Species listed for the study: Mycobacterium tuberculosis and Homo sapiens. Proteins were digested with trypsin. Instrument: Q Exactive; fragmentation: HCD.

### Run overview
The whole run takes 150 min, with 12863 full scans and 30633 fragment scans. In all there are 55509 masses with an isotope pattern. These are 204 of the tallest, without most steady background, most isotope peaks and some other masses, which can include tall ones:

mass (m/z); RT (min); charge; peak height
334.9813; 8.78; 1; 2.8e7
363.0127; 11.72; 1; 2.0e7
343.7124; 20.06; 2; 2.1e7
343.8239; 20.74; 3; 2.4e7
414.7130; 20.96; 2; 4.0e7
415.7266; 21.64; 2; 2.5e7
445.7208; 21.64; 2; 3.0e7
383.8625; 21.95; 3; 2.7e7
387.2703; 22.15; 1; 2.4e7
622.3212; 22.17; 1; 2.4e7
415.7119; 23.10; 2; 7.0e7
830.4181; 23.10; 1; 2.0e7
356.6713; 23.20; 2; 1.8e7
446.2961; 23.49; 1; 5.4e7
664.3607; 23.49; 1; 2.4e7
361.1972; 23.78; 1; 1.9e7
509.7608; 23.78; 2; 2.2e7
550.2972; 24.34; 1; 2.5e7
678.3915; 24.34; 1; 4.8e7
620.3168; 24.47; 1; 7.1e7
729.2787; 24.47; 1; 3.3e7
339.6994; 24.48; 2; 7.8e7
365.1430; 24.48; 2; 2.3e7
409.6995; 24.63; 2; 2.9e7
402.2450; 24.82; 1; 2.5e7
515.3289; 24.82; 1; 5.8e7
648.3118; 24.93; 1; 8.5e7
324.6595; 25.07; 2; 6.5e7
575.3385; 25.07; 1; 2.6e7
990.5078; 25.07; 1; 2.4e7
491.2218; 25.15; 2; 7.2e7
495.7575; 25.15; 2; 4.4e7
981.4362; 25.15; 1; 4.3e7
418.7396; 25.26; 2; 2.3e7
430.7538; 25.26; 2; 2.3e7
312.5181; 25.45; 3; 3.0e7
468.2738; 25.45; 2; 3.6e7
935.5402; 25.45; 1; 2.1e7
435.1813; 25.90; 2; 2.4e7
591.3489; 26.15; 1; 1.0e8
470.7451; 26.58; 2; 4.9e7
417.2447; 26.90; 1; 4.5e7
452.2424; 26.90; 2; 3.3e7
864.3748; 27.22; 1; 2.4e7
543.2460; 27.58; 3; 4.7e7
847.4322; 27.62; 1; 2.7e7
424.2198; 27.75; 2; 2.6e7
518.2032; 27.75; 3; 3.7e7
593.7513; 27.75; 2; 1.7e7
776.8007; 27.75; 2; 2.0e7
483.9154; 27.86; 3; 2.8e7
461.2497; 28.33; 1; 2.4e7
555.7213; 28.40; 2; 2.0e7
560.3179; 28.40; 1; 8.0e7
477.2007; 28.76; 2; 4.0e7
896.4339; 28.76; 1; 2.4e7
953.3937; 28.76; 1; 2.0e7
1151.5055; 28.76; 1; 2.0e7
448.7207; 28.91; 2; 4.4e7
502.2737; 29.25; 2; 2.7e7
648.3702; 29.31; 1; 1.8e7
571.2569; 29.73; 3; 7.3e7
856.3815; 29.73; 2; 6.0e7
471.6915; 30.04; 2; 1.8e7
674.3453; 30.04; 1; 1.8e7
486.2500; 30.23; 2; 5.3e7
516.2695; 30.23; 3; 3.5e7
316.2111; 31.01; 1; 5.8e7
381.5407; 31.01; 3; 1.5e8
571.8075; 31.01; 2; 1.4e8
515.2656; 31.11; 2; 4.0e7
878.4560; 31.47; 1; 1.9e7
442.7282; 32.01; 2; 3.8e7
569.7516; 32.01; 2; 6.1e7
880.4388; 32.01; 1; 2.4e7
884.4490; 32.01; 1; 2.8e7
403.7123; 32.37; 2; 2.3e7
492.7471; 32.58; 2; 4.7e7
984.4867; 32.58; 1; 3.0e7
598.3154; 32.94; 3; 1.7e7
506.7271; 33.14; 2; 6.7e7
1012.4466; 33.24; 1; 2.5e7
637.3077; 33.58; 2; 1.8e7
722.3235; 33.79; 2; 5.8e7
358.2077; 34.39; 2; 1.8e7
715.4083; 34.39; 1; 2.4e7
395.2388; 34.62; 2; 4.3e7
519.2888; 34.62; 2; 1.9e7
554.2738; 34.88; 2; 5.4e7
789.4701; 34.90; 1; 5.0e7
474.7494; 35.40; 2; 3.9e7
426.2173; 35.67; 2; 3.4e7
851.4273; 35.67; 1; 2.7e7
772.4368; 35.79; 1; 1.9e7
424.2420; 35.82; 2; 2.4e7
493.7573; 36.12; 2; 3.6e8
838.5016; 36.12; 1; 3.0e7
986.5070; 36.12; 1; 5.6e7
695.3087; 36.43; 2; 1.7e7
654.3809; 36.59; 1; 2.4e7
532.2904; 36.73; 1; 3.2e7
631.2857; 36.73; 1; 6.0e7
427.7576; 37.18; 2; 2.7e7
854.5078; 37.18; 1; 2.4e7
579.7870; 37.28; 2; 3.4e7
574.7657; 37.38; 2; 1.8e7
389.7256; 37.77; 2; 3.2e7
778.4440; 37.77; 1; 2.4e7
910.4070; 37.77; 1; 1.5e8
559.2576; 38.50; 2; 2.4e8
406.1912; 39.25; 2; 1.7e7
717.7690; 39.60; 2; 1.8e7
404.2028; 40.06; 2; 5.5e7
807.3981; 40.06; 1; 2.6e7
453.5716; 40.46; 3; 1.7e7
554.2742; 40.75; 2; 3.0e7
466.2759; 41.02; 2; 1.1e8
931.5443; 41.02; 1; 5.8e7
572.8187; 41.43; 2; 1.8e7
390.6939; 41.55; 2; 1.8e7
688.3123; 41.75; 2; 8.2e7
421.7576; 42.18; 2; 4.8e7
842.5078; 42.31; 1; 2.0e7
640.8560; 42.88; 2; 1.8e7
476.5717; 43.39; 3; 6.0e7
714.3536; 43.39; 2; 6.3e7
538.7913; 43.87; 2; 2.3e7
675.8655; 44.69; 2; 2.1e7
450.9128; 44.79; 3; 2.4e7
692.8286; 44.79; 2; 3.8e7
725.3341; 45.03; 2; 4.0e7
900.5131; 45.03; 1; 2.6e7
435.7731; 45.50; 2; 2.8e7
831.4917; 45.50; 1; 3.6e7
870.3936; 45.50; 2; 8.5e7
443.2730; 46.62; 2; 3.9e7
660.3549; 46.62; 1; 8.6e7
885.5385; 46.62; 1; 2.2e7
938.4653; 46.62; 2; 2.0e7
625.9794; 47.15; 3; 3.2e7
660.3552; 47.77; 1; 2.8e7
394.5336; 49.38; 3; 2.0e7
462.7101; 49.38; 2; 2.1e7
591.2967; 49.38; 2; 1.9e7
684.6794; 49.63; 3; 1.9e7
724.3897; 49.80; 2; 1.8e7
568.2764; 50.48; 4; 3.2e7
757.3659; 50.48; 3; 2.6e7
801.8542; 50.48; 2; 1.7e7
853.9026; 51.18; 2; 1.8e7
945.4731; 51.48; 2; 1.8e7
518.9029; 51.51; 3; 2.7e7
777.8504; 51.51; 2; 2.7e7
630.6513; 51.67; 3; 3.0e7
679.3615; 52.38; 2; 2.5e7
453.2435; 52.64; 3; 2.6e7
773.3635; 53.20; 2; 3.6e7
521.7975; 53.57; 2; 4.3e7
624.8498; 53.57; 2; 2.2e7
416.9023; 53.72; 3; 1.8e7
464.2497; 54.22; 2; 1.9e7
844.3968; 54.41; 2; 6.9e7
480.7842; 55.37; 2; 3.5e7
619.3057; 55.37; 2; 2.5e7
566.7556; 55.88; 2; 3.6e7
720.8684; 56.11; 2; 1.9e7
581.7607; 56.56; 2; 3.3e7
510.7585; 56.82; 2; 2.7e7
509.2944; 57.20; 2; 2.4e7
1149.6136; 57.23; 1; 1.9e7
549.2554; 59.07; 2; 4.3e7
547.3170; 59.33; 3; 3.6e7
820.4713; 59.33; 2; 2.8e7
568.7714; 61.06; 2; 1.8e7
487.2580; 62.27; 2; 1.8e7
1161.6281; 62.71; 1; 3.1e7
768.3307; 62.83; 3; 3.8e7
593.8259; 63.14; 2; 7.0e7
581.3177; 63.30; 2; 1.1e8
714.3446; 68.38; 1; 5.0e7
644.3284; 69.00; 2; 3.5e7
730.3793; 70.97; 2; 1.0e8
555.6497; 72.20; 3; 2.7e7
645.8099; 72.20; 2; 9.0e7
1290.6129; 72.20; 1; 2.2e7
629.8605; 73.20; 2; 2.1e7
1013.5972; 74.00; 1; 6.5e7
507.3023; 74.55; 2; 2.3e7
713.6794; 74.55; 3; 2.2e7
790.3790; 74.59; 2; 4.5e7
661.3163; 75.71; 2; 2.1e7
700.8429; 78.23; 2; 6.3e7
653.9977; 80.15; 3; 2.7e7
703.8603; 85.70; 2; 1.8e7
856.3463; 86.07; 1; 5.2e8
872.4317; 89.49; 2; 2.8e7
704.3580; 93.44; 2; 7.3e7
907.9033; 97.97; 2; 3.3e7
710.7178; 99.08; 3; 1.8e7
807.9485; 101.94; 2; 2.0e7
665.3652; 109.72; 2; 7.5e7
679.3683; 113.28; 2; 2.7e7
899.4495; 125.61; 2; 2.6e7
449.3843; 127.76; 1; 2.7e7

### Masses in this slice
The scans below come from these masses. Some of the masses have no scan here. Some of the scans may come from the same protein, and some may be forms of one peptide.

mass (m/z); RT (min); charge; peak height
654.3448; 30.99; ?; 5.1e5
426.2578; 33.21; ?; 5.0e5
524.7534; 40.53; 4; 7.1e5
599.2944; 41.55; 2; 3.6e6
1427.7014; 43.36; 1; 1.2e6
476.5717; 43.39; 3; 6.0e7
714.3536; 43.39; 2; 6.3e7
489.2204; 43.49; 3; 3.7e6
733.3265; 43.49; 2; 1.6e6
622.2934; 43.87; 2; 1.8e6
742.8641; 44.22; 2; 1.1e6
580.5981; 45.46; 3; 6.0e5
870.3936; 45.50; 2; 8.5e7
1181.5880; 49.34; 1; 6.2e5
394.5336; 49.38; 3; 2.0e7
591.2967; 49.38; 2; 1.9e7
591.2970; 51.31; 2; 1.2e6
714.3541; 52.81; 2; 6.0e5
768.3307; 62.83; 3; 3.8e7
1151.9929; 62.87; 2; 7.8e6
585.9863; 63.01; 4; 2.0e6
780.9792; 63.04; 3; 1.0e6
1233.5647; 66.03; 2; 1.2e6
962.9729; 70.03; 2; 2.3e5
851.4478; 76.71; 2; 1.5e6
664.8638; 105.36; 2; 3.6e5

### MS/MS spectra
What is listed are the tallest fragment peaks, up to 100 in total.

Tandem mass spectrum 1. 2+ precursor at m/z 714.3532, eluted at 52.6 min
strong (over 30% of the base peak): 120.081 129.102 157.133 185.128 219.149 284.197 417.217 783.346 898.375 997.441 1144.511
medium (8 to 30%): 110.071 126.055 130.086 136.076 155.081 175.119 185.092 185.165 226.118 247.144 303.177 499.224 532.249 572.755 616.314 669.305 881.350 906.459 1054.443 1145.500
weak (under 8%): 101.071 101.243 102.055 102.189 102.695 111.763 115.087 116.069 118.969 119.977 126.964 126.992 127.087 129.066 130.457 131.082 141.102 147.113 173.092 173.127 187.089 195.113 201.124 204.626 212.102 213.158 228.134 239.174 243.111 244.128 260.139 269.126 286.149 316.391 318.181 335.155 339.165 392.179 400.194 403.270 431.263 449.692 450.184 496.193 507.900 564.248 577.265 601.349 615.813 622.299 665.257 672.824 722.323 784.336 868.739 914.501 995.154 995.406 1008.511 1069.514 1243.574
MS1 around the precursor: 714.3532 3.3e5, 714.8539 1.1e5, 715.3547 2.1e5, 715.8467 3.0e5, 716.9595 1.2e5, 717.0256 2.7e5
Ion assignments:
  175.119 y1 +R
  303.177 y2 +Q
  417.217 y3 +N
  532.249 y4 +D
  669.305 y5 +H
  783.346 y6 +N
  392.179 y6^2+
  898.375 y7 +D
  449.692 y7^2+
  997.441 y8 +V
  499.224 y8^2+
  1144.511 y9 +F
  572.755 y9^2+
  1243.574 y10 +V
  622.299 y10^2+
  185.128 b2 +AL
  284.197 b3 +V
  431.263 b4 +F
  286.149 y2-NH3
  400.194 y3-NH3
  881.350 y7-NH3
  564.248 y9-NH3^2+
  157.133 a2
  403.270 a4
  185.165 internal LV-CO
  213.158 internal LV
  219.149 internal VF-CO
  243.111 internal NQ
  247.144 internal VF
  101.071 Imm-Q
  110.071 Imm-H
  120.081 Imm-F
Best hit: ALVFVDNHDNQR, firm

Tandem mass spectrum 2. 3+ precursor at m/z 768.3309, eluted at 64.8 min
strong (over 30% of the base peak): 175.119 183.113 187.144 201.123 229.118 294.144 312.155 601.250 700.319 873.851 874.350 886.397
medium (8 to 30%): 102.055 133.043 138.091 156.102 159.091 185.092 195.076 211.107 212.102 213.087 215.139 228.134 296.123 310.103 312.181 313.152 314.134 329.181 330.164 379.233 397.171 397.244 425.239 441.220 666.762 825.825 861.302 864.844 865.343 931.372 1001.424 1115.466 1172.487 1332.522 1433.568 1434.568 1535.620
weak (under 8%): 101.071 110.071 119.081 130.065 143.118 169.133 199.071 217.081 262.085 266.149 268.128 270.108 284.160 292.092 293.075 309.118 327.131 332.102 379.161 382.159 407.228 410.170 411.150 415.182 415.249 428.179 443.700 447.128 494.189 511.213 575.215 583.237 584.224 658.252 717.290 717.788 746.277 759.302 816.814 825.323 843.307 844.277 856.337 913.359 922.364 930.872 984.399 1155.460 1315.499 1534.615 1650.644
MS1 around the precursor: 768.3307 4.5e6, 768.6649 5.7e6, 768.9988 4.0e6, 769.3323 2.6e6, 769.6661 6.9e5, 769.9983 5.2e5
Ion assignments:
  175.119 y1 +R
  312.181 y2 +H
  441.220 y3 +E
  601.250 y4 +C[+57.0215]
  700.319 y5 +V
  886.397 y6 +W
  443.700 y6^2+
  1001.424 y7 +D
  1115.466 y8 +N
  1172.487 y9 +G
  1332.522 y10 +C[+57.0215]
  666.762 y10^2+
  1433.568 y11 +T
  717.290 y11^2+
  1534.615 y12 +T
  825.323 y13^2+ +D
  873.851 y14^2+ +P
  930.872 y15^2+ +N
  229.118 b2 +EV
  330.164 b3 +T
  583.237 y4-H2O
  584.224 y4-NH3
  984.399 y7-NH3
  1155.460 y9-NH3
  1315.499 y10-NH3
  658.252 y10-NH3^2+
  759.302 y12-NH3^2+
  816.814 y13-NH3^2+
  864.844 y14-H2O^2+
  865.343 y14-NH3^2+
  922.364 y15-NH3^2+
  211.107 b2-H2O
  312.155 b3-H2O
  425.239 b4-H2O
  102.055 a1
  201.123 a2
  185.092 internal PD-CO
  187.144 internal TI-CO
  199.071 internal DT-H2O
  212.102 internal NP
  213.087 internal PD
  215.139 internal TI
  217.081 internal DT
  228.134 internal IN
  262.085 internal TC[+57.0215]
  296.123 internal PDT-H2O
  314.134 internal PDT
  327.131 internal NPD
  329.181 internal TIN
  332.102 internal C[+57.0215]GN
  415.182 internal PDTT
  428.179 internal NPDT
  447.128 internal C[+57.0215]GND
  575.215 internal PDTTC[+57.0215]
  110.071 Imm-H
  133.043 Imm-C(cam)
  159.091 Imm-W
  717.788 y11^2+ isotope
  825.825 y13^2+ isotope
  874.350 y14^2+ isotope
  931.372 y15^2+ isotope
  1434.568 y11 isotope
  1535.620 y12 isotope
Best hit: EVTINPDTTC[+57.0215]GNDWVC[+57.0215]EHR, firm

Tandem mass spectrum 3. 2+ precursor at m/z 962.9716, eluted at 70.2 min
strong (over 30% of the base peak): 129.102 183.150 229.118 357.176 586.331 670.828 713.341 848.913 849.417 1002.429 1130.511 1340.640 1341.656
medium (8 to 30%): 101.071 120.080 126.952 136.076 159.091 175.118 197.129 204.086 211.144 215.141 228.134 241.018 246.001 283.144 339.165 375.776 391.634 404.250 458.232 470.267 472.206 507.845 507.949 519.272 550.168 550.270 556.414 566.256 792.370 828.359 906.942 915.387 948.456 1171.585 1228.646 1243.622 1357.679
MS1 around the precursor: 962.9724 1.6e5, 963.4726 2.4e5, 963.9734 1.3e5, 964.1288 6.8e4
Ion assignments:
  175.118 y1 +R
  550.270 y5
  713.341 y6 +Y
  828.359 y7 +D
  915.387 y8 +S
  1002.429 y9 +S
  1130.511 y10 +K
  1243.622 y11 +I
  1340.640 y12 +P
  670.828 y12^2+
  792.370 y15^2+ +GGE
  848.913 y16^2+ +L
  229.118 b2 +ID
  1357.679 b13-H2O
  183.150 internal PI-CO
  211.144 internal PI
  228.134 internal LGG
  357.176 internal LGGE
  120.080 Imm-F
  136.076 Imm-Y
  849.417 y16^2+ isotope
Best hit: IDLGGEPIKSSDYFGNGR, firm

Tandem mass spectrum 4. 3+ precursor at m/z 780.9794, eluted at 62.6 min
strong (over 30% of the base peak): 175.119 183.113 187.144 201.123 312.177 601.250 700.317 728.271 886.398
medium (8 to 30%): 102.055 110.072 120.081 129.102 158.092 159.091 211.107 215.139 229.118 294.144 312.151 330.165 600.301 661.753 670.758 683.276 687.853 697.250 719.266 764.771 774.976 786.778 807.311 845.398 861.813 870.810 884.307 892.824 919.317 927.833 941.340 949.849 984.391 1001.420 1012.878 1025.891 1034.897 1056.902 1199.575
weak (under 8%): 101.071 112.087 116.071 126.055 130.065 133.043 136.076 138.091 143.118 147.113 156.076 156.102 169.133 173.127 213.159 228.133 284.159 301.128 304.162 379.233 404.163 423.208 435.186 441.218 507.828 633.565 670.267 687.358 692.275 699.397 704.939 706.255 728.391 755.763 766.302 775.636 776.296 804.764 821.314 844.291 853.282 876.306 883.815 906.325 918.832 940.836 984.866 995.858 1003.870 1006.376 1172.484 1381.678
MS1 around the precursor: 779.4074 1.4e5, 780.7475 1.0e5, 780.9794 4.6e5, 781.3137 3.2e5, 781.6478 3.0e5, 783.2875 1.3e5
Relative to scan 2, this peptide measures about 37.95 Da heavier. Recurring here: that scan's y1, y2, y3, y4, y5, y6, y7 and y9. Shifted by that mass, divided by the ion's charge: that scan's y13^2+ to 844.291, y14^2+ to 892.824, y15^2+ to 949.849.
Ion assignments:
  175.119 y1 +R
  312.177 y2 +H
  441.218 y3 +E
  601.250 y4 +C[+57.0215]
  301.128 y4^2+
  700.317 y5 +V
  886.398 y6 +W
  1001.420 y7 +D
  1172.484 y9 +GN
  844.291 y13^2+
  892.824 y14^2+ +P
  949.849 y15^2+ +N
  1006.376 y16^2+ +I
  1056.902 y17^2+ +T
  704.939 y17^3+
  229.118 b2 +EV
  330.165 b3 +T
  807.311 b7
  158.092 y1-NH3
  423.208 y3-H2O
  435.186 y6-NH3^2+
  984.391 y7-NH3
  883.815 y14-H2O^2+
  884.307 y14-NH3^2+
  940.836 y15-H2O^2+
  941.340 y15-NH3^2+
  211.107 b2-H2O
  312.151 b3-H2O
  102.055 a1
  201.123 a2
  774.976 parent-H2O^3+
  187.144 internal TI-CO
  215.139 internal TI
  228.133 internal IN
  110.072 Imm-H
  112.087 Imm-R-NH3
  133.043 Imm-C(cam)
  159.091 Imm-W
Best hit: EVTINPDTTC[+57.0215]GNDWVC[+57.0215]EHR, carrying a calcium ion in place of two protons (+37.947 Da) at an undetermined site, good

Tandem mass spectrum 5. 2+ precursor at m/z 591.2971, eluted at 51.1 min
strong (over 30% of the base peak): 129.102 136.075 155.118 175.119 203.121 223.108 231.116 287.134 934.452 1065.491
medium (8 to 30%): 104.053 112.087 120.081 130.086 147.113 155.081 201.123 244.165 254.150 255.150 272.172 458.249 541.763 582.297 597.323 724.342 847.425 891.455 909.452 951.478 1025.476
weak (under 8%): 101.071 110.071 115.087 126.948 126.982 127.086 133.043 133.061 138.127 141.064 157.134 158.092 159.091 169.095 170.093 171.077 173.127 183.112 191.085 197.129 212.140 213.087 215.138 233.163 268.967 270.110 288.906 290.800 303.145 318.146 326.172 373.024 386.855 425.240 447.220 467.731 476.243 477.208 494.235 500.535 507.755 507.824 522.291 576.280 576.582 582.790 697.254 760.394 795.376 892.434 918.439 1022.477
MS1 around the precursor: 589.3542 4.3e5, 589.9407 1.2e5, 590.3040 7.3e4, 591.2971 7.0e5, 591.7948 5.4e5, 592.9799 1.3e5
Ion assignments:
  175.119 y1 +R
  272.172 y2 +P
  458.249 y3 +W
  951.478 y7
  476.243 y7^2+
  541.763 y8^2+ +M
  231.116 b2 +VM
  318.146 b3 +S
  724.342 b6 +SYR
  158.092 y1-NH3
  597.323 y4-NH3
  760.394 y5-NH3
  847.425 y6-NH3
  934.452 y7-NH3
  467.731 y7-NH3^2+
  1065.491 y8-NH3
  203.121 a2
  582.297 parent-H2O^2+
  494.235 internal SSYR
  104.053 Imm-M
  112.087 Imm-R-NH3
  136.075 Imm-Y
  159.091 Imm-W
Best hit: VMSSYRWPR, firm

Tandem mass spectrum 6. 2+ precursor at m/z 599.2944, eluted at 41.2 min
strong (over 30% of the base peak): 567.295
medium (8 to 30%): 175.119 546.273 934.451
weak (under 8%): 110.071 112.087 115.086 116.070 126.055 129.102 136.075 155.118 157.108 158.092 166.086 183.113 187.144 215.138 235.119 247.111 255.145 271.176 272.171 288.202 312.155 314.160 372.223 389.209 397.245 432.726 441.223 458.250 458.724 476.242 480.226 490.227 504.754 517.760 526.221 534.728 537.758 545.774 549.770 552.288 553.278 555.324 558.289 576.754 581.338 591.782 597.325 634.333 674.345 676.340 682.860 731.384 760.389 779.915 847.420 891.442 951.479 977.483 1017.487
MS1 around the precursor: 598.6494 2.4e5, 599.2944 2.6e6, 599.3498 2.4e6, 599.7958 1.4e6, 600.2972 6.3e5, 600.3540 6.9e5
Against scan 5, this peptide measures about 15.99 Da heavier. Shared peaks include that scan's y1, y2, y3, y7 and y7^2+. Shifted by that mass: scan 5's b2 to 247.111.
Ion assignments:
  175.119 y1 +R
  272.171 y2 +P
  458.250 y3 +W
  389.209 y5^2+ +YR
  432.726 y6^2+ +S
  951.479 y7 +S
  476.242 y7^2+
  247.111 b2 +VM[+15.9949]
  157.108 y1-H2O
  158.092 y1-NH3
  255.145 y2-NH3
  441.223 y3-NH3
  597.325 y4-NH3
  760.389 y5-NH3
  847.420 y6-NH3
  934.451 y7-NH3
  183.113 b2-CH4SO
  676.340 b6-CH4SO
  567.295 parent-CH4SO^2+
  112.087 Imm-R-NH3
  136.075 Imm-Y
Best hit: VM[+15.9949]SSYRWPR, firm

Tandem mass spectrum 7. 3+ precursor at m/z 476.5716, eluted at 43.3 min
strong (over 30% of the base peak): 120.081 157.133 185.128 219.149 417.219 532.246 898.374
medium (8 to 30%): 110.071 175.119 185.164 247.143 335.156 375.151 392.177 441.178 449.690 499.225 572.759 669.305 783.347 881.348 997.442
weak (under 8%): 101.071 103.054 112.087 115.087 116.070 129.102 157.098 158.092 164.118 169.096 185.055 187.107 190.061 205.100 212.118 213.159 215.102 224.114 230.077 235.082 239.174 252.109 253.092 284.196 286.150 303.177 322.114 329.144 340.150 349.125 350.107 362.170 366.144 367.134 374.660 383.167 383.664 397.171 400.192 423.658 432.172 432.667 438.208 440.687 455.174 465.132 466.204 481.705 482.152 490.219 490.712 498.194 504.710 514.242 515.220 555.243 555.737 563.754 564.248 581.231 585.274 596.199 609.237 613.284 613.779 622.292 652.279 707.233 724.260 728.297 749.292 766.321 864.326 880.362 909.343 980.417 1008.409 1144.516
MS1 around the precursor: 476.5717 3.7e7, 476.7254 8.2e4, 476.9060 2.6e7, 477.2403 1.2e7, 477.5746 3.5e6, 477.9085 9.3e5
Same neutral mass as scan 1, in a different charge state, but 9 min earlier. Shared peaks include that scan's y6^2+, y7, y7^2+, y8, y8^2+, y9, y9^2+ and y10^2+.
Ion assignments:
  175.119 y1 +R
  303.177 y2 +Q
  417.219 y3 +N
  532.246 y4 +D
  669.305 y5 +H
  335.156 y5^2+
  783.347 y6 +N
  392.177 y6^2+
  898.374 y7 +D
  449.690 y7^2+
  997.442 y8 +V
  499.225 y8^2+
  1144.516 y9 +F
  572.759 y9^2+
  622.292 y10^2+ +V
  185.128 b2 +AL
  284.196 b3 +V
  158.092 y1-NH3
  286.150 y2-NH3
  400.192 y3-NH3
  515.220 y4-NH3
  652.279 y5-NH3
  766.321 y6-NH3
  383.664 y6-NH3^2+
  880.362 y7-H2O
  881.348 y7-NH3
  440.687 y7-H2O^2+
  441.178 y7-NH3^2+
  980.417 y8-NH3
  490.219 y8-H2O^2+
  490.712 y8-NH3^2+
  563.754 y9-H2O^2+
  564.248 y9-NH3^2+
  613.284 y10-H2O^2+
  613.779 y10-NH3^2+
  157.133 a2
  185.164 internal LV-CO
  187.107 internal VD-CO
  213.159 internal LV
  215.102 internal VD
  219.149 internal VF-CO
  224.114 internal NH-CO
  230.077 internal DN
  247.143 internal VF
  252.109 internal NH
  253.092 internal HD
  329.144 internal VDN
  362.170 internal FVD
  367.134 internal DNH
  466.204 internal VDNH
  101.071 Imm-Q
  110.071 Imm-H
  112.087 Imm-R-NH3
  120.081 Imm-F
Best hit: ALVFVDNHDNQR, firm

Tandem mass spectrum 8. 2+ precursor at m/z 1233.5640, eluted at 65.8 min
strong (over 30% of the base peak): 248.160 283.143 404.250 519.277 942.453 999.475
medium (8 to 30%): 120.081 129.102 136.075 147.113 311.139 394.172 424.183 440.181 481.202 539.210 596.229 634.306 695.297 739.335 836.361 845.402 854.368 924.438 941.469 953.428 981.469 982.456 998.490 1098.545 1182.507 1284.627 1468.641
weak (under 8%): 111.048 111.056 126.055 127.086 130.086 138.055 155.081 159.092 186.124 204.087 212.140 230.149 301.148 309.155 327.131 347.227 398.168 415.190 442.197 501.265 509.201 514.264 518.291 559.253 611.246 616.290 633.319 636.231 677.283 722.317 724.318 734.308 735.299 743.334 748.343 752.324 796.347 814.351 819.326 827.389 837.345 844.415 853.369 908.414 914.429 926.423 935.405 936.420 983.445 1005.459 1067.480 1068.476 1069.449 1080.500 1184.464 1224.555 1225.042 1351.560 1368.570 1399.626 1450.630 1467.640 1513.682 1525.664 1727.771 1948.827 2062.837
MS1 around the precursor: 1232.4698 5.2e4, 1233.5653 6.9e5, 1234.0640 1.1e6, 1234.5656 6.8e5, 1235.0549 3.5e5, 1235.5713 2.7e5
Ion assignments:
  147.113 y1 +K
  248.160 y2 +T
  347.227 y3 +V
  404.250 y4 +G
  519.277 y5 +N[+0.9840]
  634.306 y6 +D
  748.343 y7 +N
  845.402 y8 +P
  942.453 y9 +P
  999.475 y10 +G
  1098.545 y11 +V
  1284.627 y12 +W
  1399.626 y13 +D
  1513.682 y14 +N
  1727.771 y16 +DV
  311.139 b2 +YF
  440.181 b3 +E
  611.246 b5 +NG
  739.335 b6 +K
  854.368 b7 +D
  953.428 b8 +V
  1067.480 b9 +N
  1182.507 b10 +D
  1368.570 b11 +W
  1467.640 b12 +V
  2062.837 b18
  129.102 y1-H2O
  130.086 y1-NH3
  230.149 y2-H2O
  501.265 y5-H2O
  616.290 y6-H2O
  827.389 y8-H2O
  924.438 y9-H2O
  981.469 y10-H2O
  982.456 y10-NH3
  1005.459 y19-NH3^2+
  722.317 b6-NH3
  836.361 b7-H2O
  837.345 b7-NH3
  936.420 b8-NH3
  1351.560 b11-NH3
  1450.630 b12-NH3
  908.414 b16-NH3^2+
  283.143 a2
  1224.555 parent-H2O^2+
  1225.042 parent-NH3^2+
  127.086 internal GP-CO
  155.081 internal GP
  186.124 internal GK
  301.148 internal GKD
  309.155 internal PPN
  327.131 internal PND
  415.190 internal NGKD
  424.183 internal PPND
  539.210 internal PPNDN[+0.9840]
  596.229 internal PPNDN[+0.9840]G
  120.081 Imm-F
  136.075 Imm-Y
  159.092 Imm-W
  1468.641 b12 isotope
Best hit: YFENGKDVNDWVGPPNDN[+0.9840]GVTK, good / YFENGKDVNDWVGPPN[+0.9840]DNGVTK, speculative

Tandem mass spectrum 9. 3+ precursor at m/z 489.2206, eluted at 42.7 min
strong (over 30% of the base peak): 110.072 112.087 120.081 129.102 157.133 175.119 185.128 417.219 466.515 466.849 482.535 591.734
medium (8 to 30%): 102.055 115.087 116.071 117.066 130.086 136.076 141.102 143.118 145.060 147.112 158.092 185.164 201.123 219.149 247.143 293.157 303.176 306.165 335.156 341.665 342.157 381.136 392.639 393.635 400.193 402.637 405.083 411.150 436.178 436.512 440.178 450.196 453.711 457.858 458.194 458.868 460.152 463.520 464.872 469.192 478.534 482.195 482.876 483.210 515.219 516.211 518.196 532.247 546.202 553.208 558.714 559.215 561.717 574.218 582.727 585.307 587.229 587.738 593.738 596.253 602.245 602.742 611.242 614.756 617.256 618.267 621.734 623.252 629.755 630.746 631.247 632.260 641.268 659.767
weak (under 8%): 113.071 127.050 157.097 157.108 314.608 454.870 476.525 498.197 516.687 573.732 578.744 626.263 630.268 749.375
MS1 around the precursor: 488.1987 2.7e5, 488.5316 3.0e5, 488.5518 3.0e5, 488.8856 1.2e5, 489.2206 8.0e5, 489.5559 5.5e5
Compared with scan 7, the neutral mass is about 37.95 Da heavier. The peaks in common include scan 7's b2, y1, y2, y3, y4 and y5^2+. Shifted by that mass, divided by the ion's charge: scan 7's y8^2+ to 518.196, y9^2+ to 591.734, y10^2+ to 641.268.
Ion assignments:
  175.119 y1 +R
  303.176 y2 +Q
  417.219 y3 +N
  532.247 y4 +D
  335.156 y5^2+ +H
  518.196 y8^2+ +VD[+37.9469]N
  591.734 y9^2+ +F
  641.268 y10^2+ +V
  185.128 b2 +AL
  157.108 y1-H2O
  158.092 y1-NH3
  400.193 y3-NH3
  515.219 y4-NH3
  460.152 y7-NH3^2+
  582.727 y9-H2O^2+
  632.260 y10-H2O^2+
  516.211 b9-H2O^2+
  573.732 b10-NH3^2+
  157.133 a2
  405.083 internal D[+37.9469]NH
  110.072 Imm-H
  112.087 Imm-R-NH3
  120.081 Imm-F
Best hit: ALVFVDNHDNQR with a calcium ion in place of two protons (+37.947 Da); the site is not settled, good

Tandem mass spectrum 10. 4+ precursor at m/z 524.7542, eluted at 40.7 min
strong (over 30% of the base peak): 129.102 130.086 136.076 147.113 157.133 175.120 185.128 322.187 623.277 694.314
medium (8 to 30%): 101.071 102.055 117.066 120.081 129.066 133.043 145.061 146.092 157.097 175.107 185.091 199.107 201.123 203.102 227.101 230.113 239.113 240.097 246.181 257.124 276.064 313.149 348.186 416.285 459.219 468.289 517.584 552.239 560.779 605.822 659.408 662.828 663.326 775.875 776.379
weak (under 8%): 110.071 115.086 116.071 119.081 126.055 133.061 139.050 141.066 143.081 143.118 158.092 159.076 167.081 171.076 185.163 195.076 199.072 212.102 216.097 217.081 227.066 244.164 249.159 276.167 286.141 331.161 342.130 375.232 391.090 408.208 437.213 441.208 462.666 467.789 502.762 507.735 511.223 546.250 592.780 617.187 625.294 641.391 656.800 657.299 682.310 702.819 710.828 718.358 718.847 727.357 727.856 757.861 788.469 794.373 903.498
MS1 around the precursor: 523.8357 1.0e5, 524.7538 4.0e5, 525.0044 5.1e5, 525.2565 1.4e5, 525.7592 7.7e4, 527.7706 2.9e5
Ion assignments:
  147.113 y1 +K
  246.181 y2 +V
  416.285 y4 +GL
  659.408 y6 +KD
  467.789 y8^2+ +FK
  662.828 y11^2+ +DC[+57.0215]D
  727.357 y12^2+ +E
  775.875 y13^2+ +P
  517.584 y13^3+
  203.102 b2 +TT
  331.161 b3 +Q
  459.219 b4 +Q
  546.250 b5 +S
  129.102 y1-H2O
  130.086 y1-NH3
  641.391 y6-H2O
  718.847 y12-NH3^2+
  185.091 b2-H2O
  313.149 b3-H2O
  441.208 b4-H2O
  625.294 b6-H2O
  175.107 a2
  286.141 internal DGL
  342.130 internal PED
  391.090 internal DC[+57.0215]D
  617.187 internal PEDC[+57.0215]D
  101.071 Imm-Q
  102.055 Imm-E
  120.081 Imm-F
  133.043 Imm-C(cam)
  663.326 y11^2+ isotope
  727.856 y12^2+ isotope
  776.379 y13^2+ isotope
Best hit: TTQQSPEDC[+57.0215]DFKKDGLVK, firm

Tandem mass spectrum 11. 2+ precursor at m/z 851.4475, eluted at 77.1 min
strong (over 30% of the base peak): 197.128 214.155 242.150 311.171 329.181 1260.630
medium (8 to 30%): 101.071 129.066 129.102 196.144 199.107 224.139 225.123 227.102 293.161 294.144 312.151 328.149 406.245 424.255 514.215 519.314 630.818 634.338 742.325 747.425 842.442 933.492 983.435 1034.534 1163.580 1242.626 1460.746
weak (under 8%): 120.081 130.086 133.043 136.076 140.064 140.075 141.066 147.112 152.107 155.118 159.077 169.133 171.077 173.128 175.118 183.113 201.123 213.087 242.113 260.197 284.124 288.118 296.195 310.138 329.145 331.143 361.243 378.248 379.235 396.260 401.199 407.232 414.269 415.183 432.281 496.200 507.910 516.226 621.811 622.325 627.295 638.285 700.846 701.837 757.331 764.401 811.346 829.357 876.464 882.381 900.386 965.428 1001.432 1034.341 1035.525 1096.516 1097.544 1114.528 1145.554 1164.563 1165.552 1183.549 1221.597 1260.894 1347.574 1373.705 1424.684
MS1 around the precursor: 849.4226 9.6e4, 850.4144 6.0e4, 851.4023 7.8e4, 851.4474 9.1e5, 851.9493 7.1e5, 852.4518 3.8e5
Ion assignments:
  147.112 y1 +K
  260.197 y2 +L
  361.243 y3 +T
  432.281 y4 +A
  519.314 y5 +S
  634.338 y6 +D
  747.425 y7 +L
  876.464 y8 +E
  933.492 y9 +G
  1034.534 y10 +T
  1163.580 y11 +E
  1260.630 y12 +P
  630.818 y12^2+
  1373.705 y13 +L
  1460.746 y14 +S
  242.150 b2 +QL
  329.181 b3 +S
  129.102 y1-H2O
  130.086 y1-NH3
  414.269 y4-H2O
  1242.626 y12-H2O
  621.811 y12-H2O^2+
  224.139 b2-H2O
  225.123 b2-NH3
  311.171 b3-H2O
  312.151 b3-NH3
  424.255 b4-H2O
  1424.684 b14-H2O
  101.071 a1
  214.155 a2
  842.442 parent-H2O^2+
  141.066 internal TG-H2O
  159.077 internal TG
  173.128 internal LS-CO
  183.113 internal LS-H2O
  199.107 internal PE-CO
  201.123 internal LS
  227.102 internal PE
  288.118 internal ETG
  310.138 internal PET-H2O
  328.149 internal PET
  401.199 internal TGEL
  415.183 internal GELD
  514.215 internal PETGE
  627.295 internal PETGEL
Best hit: QLSLPETGELDSATLK, firm

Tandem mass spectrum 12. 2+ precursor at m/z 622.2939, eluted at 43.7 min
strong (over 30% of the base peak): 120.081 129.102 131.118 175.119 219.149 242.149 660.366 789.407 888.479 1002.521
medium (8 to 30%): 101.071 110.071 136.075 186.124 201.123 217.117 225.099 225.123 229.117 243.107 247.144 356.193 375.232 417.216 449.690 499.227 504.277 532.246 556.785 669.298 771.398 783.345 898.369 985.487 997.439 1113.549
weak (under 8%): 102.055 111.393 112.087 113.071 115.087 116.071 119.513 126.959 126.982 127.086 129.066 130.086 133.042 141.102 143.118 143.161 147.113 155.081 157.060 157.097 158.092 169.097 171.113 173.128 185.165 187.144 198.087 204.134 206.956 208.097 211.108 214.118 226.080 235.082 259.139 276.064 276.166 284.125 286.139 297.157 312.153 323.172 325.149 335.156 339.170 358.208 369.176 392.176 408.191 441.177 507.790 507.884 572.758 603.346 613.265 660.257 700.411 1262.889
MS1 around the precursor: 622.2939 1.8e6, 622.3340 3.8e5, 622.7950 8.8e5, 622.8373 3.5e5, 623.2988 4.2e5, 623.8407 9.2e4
Against scan 1, this peptide measures about 184.12 Da lighter. The peaks in common include scan 1's y5, y6, y6^2+, y7, y7^2+, y8, y8^2+ and y9^2+. Moved by the same mass: that scan's b4 to 247.144 (b2 here).
Ion assignments:
  175.119 y1 +R
  417.216 y3 +NQ
  532.246 y4 +D
  669.298 y5 +H
  335.156 y5^2+
  783.345 y6 +N
  392.176 y6^2+
  898.369 y7 +D
  449.690 y7^2+
  997.439 y8 +V
  499.227 y8^2+
  572.758 y9^2+ +F
  247.144 b2 +VF
  158.092 y1-NH3
  441.177 y7-NH3^2+
  219.149 a2
  101.071 Imm-Q
  110.071 Imm-H
  112.087 Imm-R-NH3
  120.081 Imm-F
Best hit: VFVDNHDNQR, firm

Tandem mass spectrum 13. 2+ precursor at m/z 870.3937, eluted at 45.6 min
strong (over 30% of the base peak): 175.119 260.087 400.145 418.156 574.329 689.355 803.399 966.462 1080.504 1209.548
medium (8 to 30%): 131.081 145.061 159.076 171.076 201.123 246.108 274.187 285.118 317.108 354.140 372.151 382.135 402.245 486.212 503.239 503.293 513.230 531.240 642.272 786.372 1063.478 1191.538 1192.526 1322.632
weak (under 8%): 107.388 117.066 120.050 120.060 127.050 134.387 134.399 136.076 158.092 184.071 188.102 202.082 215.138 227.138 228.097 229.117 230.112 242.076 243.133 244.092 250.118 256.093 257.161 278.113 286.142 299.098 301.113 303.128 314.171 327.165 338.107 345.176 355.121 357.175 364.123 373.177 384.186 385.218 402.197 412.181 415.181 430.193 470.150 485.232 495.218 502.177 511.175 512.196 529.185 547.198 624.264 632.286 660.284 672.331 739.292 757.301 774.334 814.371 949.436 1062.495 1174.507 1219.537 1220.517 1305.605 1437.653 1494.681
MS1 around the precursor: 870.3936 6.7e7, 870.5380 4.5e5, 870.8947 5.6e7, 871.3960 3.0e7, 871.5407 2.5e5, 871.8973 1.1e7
Ion assignments:
  175.119 y1 +R
  274.187 y2 +V
  402.245 y3 +Q
  503.293 y4 +T
  574.329 y5 +A
  689.355 y6 +D
  803.399 y7 +N
  966.462 y8 +Y
  1080.504 y9 +N
  1209.548 y10 +E
  1322.632 y11 +I
  1437.653 y12 +D
  1494.681 y13 +G
  159.076 b2 +TG
  246.108 b3 +S
  303.128 b4 +G
  418.156 b5 +D
  531.240 b6 +I
  660.284 b7 +E
  158.092 y1-NH3
  257.161 y2-NH3
  385.218 y3-NH3
  672.331 y6-NH3
  786.372 y7-NH3
  949.436 y8-NH3
  1062.495 y9-H2O
  1063.478 y9-NH3
  1191.538 y10-H2O
  1192.526 y10-NH3
  1305.605 y11-NH3
  228.097 b3-H2O
  285.118 b4-H2O
  400.145 b5-H2O
  513.230 b6-H2O
  642.272 b7-H2O
  757.301 b8-NH3
  131.081 a2
  632.286 a7
  117.066 internal GS-CO
  127.050 internal GS-H2O
  145.061 internal GS
  184.071 internal GSG-H2O
  201.123 internal DI-CO
  202.082 internal GSG
  215.138 internal IE-CO
  229.117 internal DI
  230.112 internal TQ
  242.076 internal SGD-H2O
  243.133 internal IE
  244.092 internal EN
  250.118 internal NY-CO
  260.087 internal SGD
  278.113 internal NY
  301.113 internal NDA
  317.108 internal GSGD
  357.175 internal IEN
  415.181 internal GDIE
  136.076 Imm-Y
Best hit: TGSGDIENYNDATQVR, firm

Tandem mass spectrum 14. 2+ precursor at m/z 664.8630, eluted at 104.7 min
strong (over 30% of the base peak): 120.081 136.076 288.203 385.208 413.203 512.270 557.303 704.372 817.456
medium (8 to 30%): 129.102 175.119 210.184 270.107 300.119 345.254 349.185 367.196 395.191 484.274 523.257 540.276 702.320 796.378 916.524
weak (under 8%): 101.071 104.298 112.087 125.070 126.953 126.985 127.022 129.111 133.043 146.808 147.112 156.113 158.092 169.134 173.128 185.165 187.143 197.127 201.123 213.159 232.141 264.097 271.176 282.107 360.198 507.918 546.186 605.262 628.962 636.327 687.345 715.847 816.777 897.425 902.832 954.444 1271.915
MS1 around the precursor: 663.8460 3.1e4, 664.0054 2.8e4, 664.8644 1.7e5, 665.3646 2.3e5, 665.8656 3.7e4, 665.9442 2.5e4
Ion assignments:
  175.119 y1 +R
  288.203 y2 +L
  557.303 y5 +PGD
  704.372 y6 +F
  817.456 y7 +L
  916.524 y8 +V
  300.119 b3 +[-17.0265]-QST
  413.203 b4 +L
  512.270 b5 +V
  158.092 y1-NH3
  271.176 y2-NH3
  540.276 y5-NH3
  687.345 y6-NH3
  282.107 b3-H2O
  395.191 b4-H2O
  385.208 a4
  484.274 a5
  185.165 internal LV-CO
  213.159 internal LV
  270.107 internal PGD
  101.071 Imm-Q
  112.087 Imm-R-NH3
  120.081 Imm-F
Best hit: [-17.0265]-QSTLVLFPGDLR, firm

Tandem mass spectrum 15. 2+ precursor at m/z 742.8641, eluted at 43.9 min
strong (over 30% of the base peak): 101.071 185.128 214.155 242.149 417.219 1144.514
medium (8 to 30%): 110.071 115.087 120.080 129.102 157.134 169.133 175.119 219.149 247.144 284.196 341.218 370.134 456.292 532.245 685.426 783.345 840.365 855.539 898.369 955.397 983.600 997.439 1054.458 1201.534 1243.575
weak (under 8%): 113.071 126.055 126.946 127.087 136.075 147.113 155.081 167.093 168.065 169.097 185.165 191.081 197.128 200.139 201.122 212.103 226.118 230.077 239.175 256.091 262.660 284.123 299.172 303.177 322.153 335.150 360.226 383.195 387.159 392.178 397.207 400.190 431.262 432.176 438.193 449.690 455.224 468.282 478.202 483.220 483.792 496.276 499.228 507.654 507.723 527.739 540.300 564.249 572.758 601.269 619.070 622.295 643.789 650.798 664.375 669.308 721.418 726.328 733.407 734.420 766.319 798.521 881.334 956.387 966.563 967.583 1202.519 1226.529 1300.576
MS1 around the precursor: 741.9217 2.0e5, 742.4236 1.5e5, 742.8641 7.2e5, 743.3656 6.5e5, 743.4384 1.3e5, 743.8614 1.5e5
Against scan 7, this peptide measures about 57.02 Da heavier. Recurring here: that scan's y6^2+, y7, y7^2+, y8, y8^2+, y9, y9^2+ and y10^2+. Moved by the same mass: scan 7's b2 to 242.149, b3 to 341.218.
Ion assignments:
  175.119 y1 +R
  303.177 y2 +Q
  417.219 y3 +N
  532.245 y4 +D
  669.308 y5 +H
  783.345 y6 +N
  392.178 y6^2+
  898.369 y7 +D
  449.690 y7^2+
  997.439 y8 +V
  499.228 y8^2+
  1144.514 y9 +F
  572.758 y9^2+
  1243.575 y10 +V
  622.295 y10^2+
  242.149 b2 +[+57.0215]-AL
  341.218 b3 +V
  400.190 y3-NH3
  766.319 y6-NH3
  881.334 y7-NH3
  564.249 y9-NH3^2+
  101.071 a1
  214.155 a2
  219.149 internal VF-CO
  230.077 internal DN
  247.144 internal VF
  360.226 internal LVF
  110.071 Imm-H
  120.080 Imm-F
Best hit: [+57.0215]-ALVFVDNHDNQR, fair

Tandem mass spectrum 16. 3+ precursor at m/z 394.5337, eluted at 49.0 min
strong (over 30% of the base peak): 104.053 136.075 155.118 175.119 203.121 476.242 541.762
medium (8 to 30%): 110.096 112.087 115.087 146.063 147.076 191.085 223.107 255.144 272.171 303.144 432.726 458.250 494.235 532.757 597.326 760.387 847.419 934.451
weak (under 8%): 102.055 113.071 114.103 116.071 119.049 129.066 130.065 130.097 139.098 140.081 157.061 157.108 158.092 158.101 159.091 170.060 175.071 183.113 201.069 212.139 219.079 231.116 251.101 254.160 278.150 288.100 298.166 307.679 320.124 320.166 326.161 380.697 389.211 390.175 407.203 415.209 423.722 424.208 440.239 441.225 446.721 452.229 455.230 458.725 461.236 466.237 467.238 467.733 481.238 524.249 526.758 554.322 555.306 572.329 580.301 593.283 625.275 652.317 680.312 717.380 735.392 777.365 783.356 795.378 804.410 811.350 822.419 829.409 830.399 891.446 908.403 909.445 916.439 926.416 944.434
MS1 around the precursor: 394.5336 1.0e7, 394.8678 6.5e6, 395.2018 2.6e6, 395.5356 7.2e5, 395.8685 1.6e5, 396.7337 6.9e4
Same neutral mass as scan 5, at another charge, but 2 min earlier. Shared peaks include scan 5's b2, y1, y2, y3, y7^2+ and y8^2+.
Ion assignments:
  175.119 y1 +R
  272.171 y2 +P
  458.250 y3 +W
  307.679 y4^2+ +R
  389.211 y5^2+ +Y
  432.726 y6^2+ +S
  476.242 y7^2+ +S
  541.762 y8^2+ +M
  231.116 b2 +VM
  157.108 y1-H2O
  158.092 y1-NH3
  254.160 y2-H2O
  255.144 y2-NH3
  440.239 y3-H2O
  441.225 y3-NH3
  597.326 y4-NH3
  760.387 y5-NH3
  380.697 y5-NH3^2+
  847.419 y6-NH3
  423.722 y6-H2O^2+
  934.451 y7-NH3
  467.238 y7-H2O^2+
  467.733 y7-NH3^2+
  532.757 y8-H2O^2+
  203.121 a2
  147.076 internal SS-CO
  157.061 internal SS-H2O
  175.071 internal SS
  191.085 internal MS-CO
  201.069 internal MS-H2O
  219.079 internal MS
  223.107 internal SY-CO
  251.101 internal SY
  407.203 internal SYR
  494.235 internal SSYR
  593.283 internal SYRW
  104.053 Imm-M
  112.087 Imm-R-NH3
  136.075 Imm-Y
  159.091 Imm-W
Best hit: VMSSYRWPR, firm

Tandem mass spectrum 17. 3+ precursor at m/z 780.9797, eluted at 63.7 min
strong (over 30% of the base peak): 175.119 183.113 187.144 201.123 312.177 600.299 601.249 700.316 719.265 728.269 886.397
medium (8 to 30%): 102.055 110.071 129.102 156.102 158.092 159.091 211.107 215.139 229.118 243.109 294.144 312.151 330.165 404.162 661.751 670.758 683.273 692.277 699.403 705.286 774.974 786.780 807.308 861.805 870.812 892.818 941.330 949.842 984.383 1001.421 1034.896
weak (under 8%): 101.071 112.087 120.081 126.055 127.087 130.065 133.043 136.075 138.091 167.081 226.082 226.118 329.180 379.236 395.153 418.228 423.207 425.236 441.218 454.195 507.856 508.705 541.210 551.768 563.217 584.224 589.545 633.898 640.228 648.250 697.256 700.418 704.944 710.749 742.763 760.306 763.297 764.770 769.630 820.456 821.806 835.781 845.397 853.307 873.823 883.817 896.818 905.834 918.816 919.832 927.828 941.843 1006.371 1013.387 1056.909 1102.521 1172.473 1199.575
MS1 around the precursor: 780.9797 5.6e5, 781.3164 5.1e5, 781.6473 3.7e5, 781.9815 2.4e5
Same precursor as scan 4. Shared peaks include scan 4's y5, y6, y7, y9, y14^2+, y15^2+, y17^2+ and y17^3+.
Ion assignments:
  175.119 y1 +R
  312.177 y2 +H
  441.218 y3 +E
  601.249 y4 +C[+57.0215]
  700.316 y5 +V
  886.397 y6 +W
  1001.421 y7 +D
  1172.473 y9 +GN
  892.818 y14^2+
  949.842 y15^2+ +N
  1056.909 y17^2+ +TI
  704.944 y17^3+
  229.118 b2 +EV
  330.165 b3 +T
  807.308 b7
  158.092 y1-NH3
  423.207 y3-H2O
  584.224 y4-NH3
  984.383 y7-NH3
  835.781 y13-NH3^2+
  883.817 y14-H2O^2+
  941.330 y15-NH3^2+
  211.107 b2-H2O
  312.151 b3-H2O
  425.236 b4-H2O
  102.055 a1
  201.123 a2
  774.974 parent-H2O^3+
  187.144 internal TI-CO
  215.139 internal TI
  329.180 internal TIN
  110.071 Imm-H
  112.087 Imm-R-NH3
  133.043 Imm-C(cam)
  159.091 Imm-W
Best hit: EVTINPDTTC[+57.0215]GNDWVC[+57.0215]EHR plus a calcium ion in place of two protons (+37.947 Da), site not determined, good

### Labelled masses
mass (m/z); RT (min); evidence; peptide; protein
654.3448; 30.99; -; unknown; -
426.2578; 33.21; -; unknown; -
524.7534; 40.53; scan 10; TTQQSPEDC[+57.0215]DFKKDGLVK; CAMP
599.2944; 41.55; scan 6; VM[+15.9949]SSYRWPR; AMY1A (or a close relative)
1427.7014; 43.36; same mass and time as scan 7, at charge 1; ALVFVDNHDNQR; AMY1A (or a close relative)
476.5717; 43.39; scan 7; ALVFVDNHDNQR; AMY1A (or a close relative)
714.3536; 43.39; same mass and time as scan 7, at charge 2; ALVFVDNHDNQR; AMY1A (or a close relative)
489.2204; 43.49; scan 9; ALVFVDNHDNQR + a calcium ion in place of two protons (+37.947 Da) (site open); AMY1A (or a close relative)
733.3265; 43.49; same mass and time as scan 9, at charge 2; ALVFVDNHDNQR and a calcium ion in place of two protons (+37.947 Da), position not fixed by the fragments; AMY1A (or a close relative)
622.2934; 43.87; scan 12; VFVDNHDNQR; AMY1A (or a close relative)
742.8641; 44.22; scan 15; [+57.0215]-ALVFVDNHDNQR (uncertain); AMY1A (or a close relative), if the peptide is right
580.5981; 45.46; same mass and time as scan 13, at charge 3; TGSGDIENYNDATQVR; AMY1A (or a close relative)
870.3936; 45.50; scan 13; TGSGDIENYNDATQVR; AMY1A (or a close relative)
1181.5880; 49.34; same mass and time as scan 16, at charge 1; VMSSYRWPR; AMY1A (or a close relative)
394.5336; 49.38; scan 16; VMSSYRWPR; AMY1A (or a close relative)
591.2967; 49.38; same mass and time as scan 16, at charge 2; VMSSYRWPR; AMY1A (or a close relative)
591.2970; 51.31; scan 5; VMSSYRWPR; AMY1A (or a close relative)
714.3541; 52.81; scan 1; ALVFVDNHDNQR; AMY1A (or a close relative)
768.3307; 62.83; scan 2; EVTINPDTTC[+57.0215]GNDWVC[+57.0215]EHR; AMY1A (or a close relative)
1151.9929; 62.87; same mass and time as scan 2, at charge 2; EVTINPDTTC[+57.0215]GNDWVC[+57.0215]EHR; AMY1A (or a close relative)
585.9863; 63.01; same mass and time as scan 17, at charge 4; EVTINPDTTC[+57.0215]GNDWVC[+57.0215]EHR with a calcium ion in place of two protons (+37.947 Da) (unlocalised); AMY1A (or a close relative)
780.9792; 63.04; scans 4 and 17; EVTINPDTTC[+57.0215]GNDWVC[+57.0215]EHR + a calcium ion in place of two protons (+37.947 Da) (site open); AMY1A (or a close relative)
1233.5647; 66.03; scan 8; YFENGKDVNDWVGPPNDN[+0.9840]GVTK (site uncertain); AMY1A
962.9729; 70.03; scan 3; IDLGGEPIKSSDYFGNGR; AMY1A (or a close relative)
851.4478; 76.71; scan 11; QLSLPETGELDSATLK; MMP9
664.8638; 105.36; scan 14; [-17.0265]-QSTLVLFPGDLR; MMP9

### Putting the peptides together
- Scans 1, 2, 3, 4, 5, 6, 7, 8, 9, 12, 13, 16 and 17: 7 peptides of Alpha-amylase 1A (AMY1A, P0DUB6). These scans cover residues 158-173, 250-267, 307-318 and 353-402 of its 511 residues. 6 of the peptides could also come from a close relative. Scan 15 may belong here too.
- Scans 11 and 14: 2 peptides of Matrix metalloproteinase-9 (MMP9, P14780). These scans cover residues 25-36 and 77-92 of its 707 residues.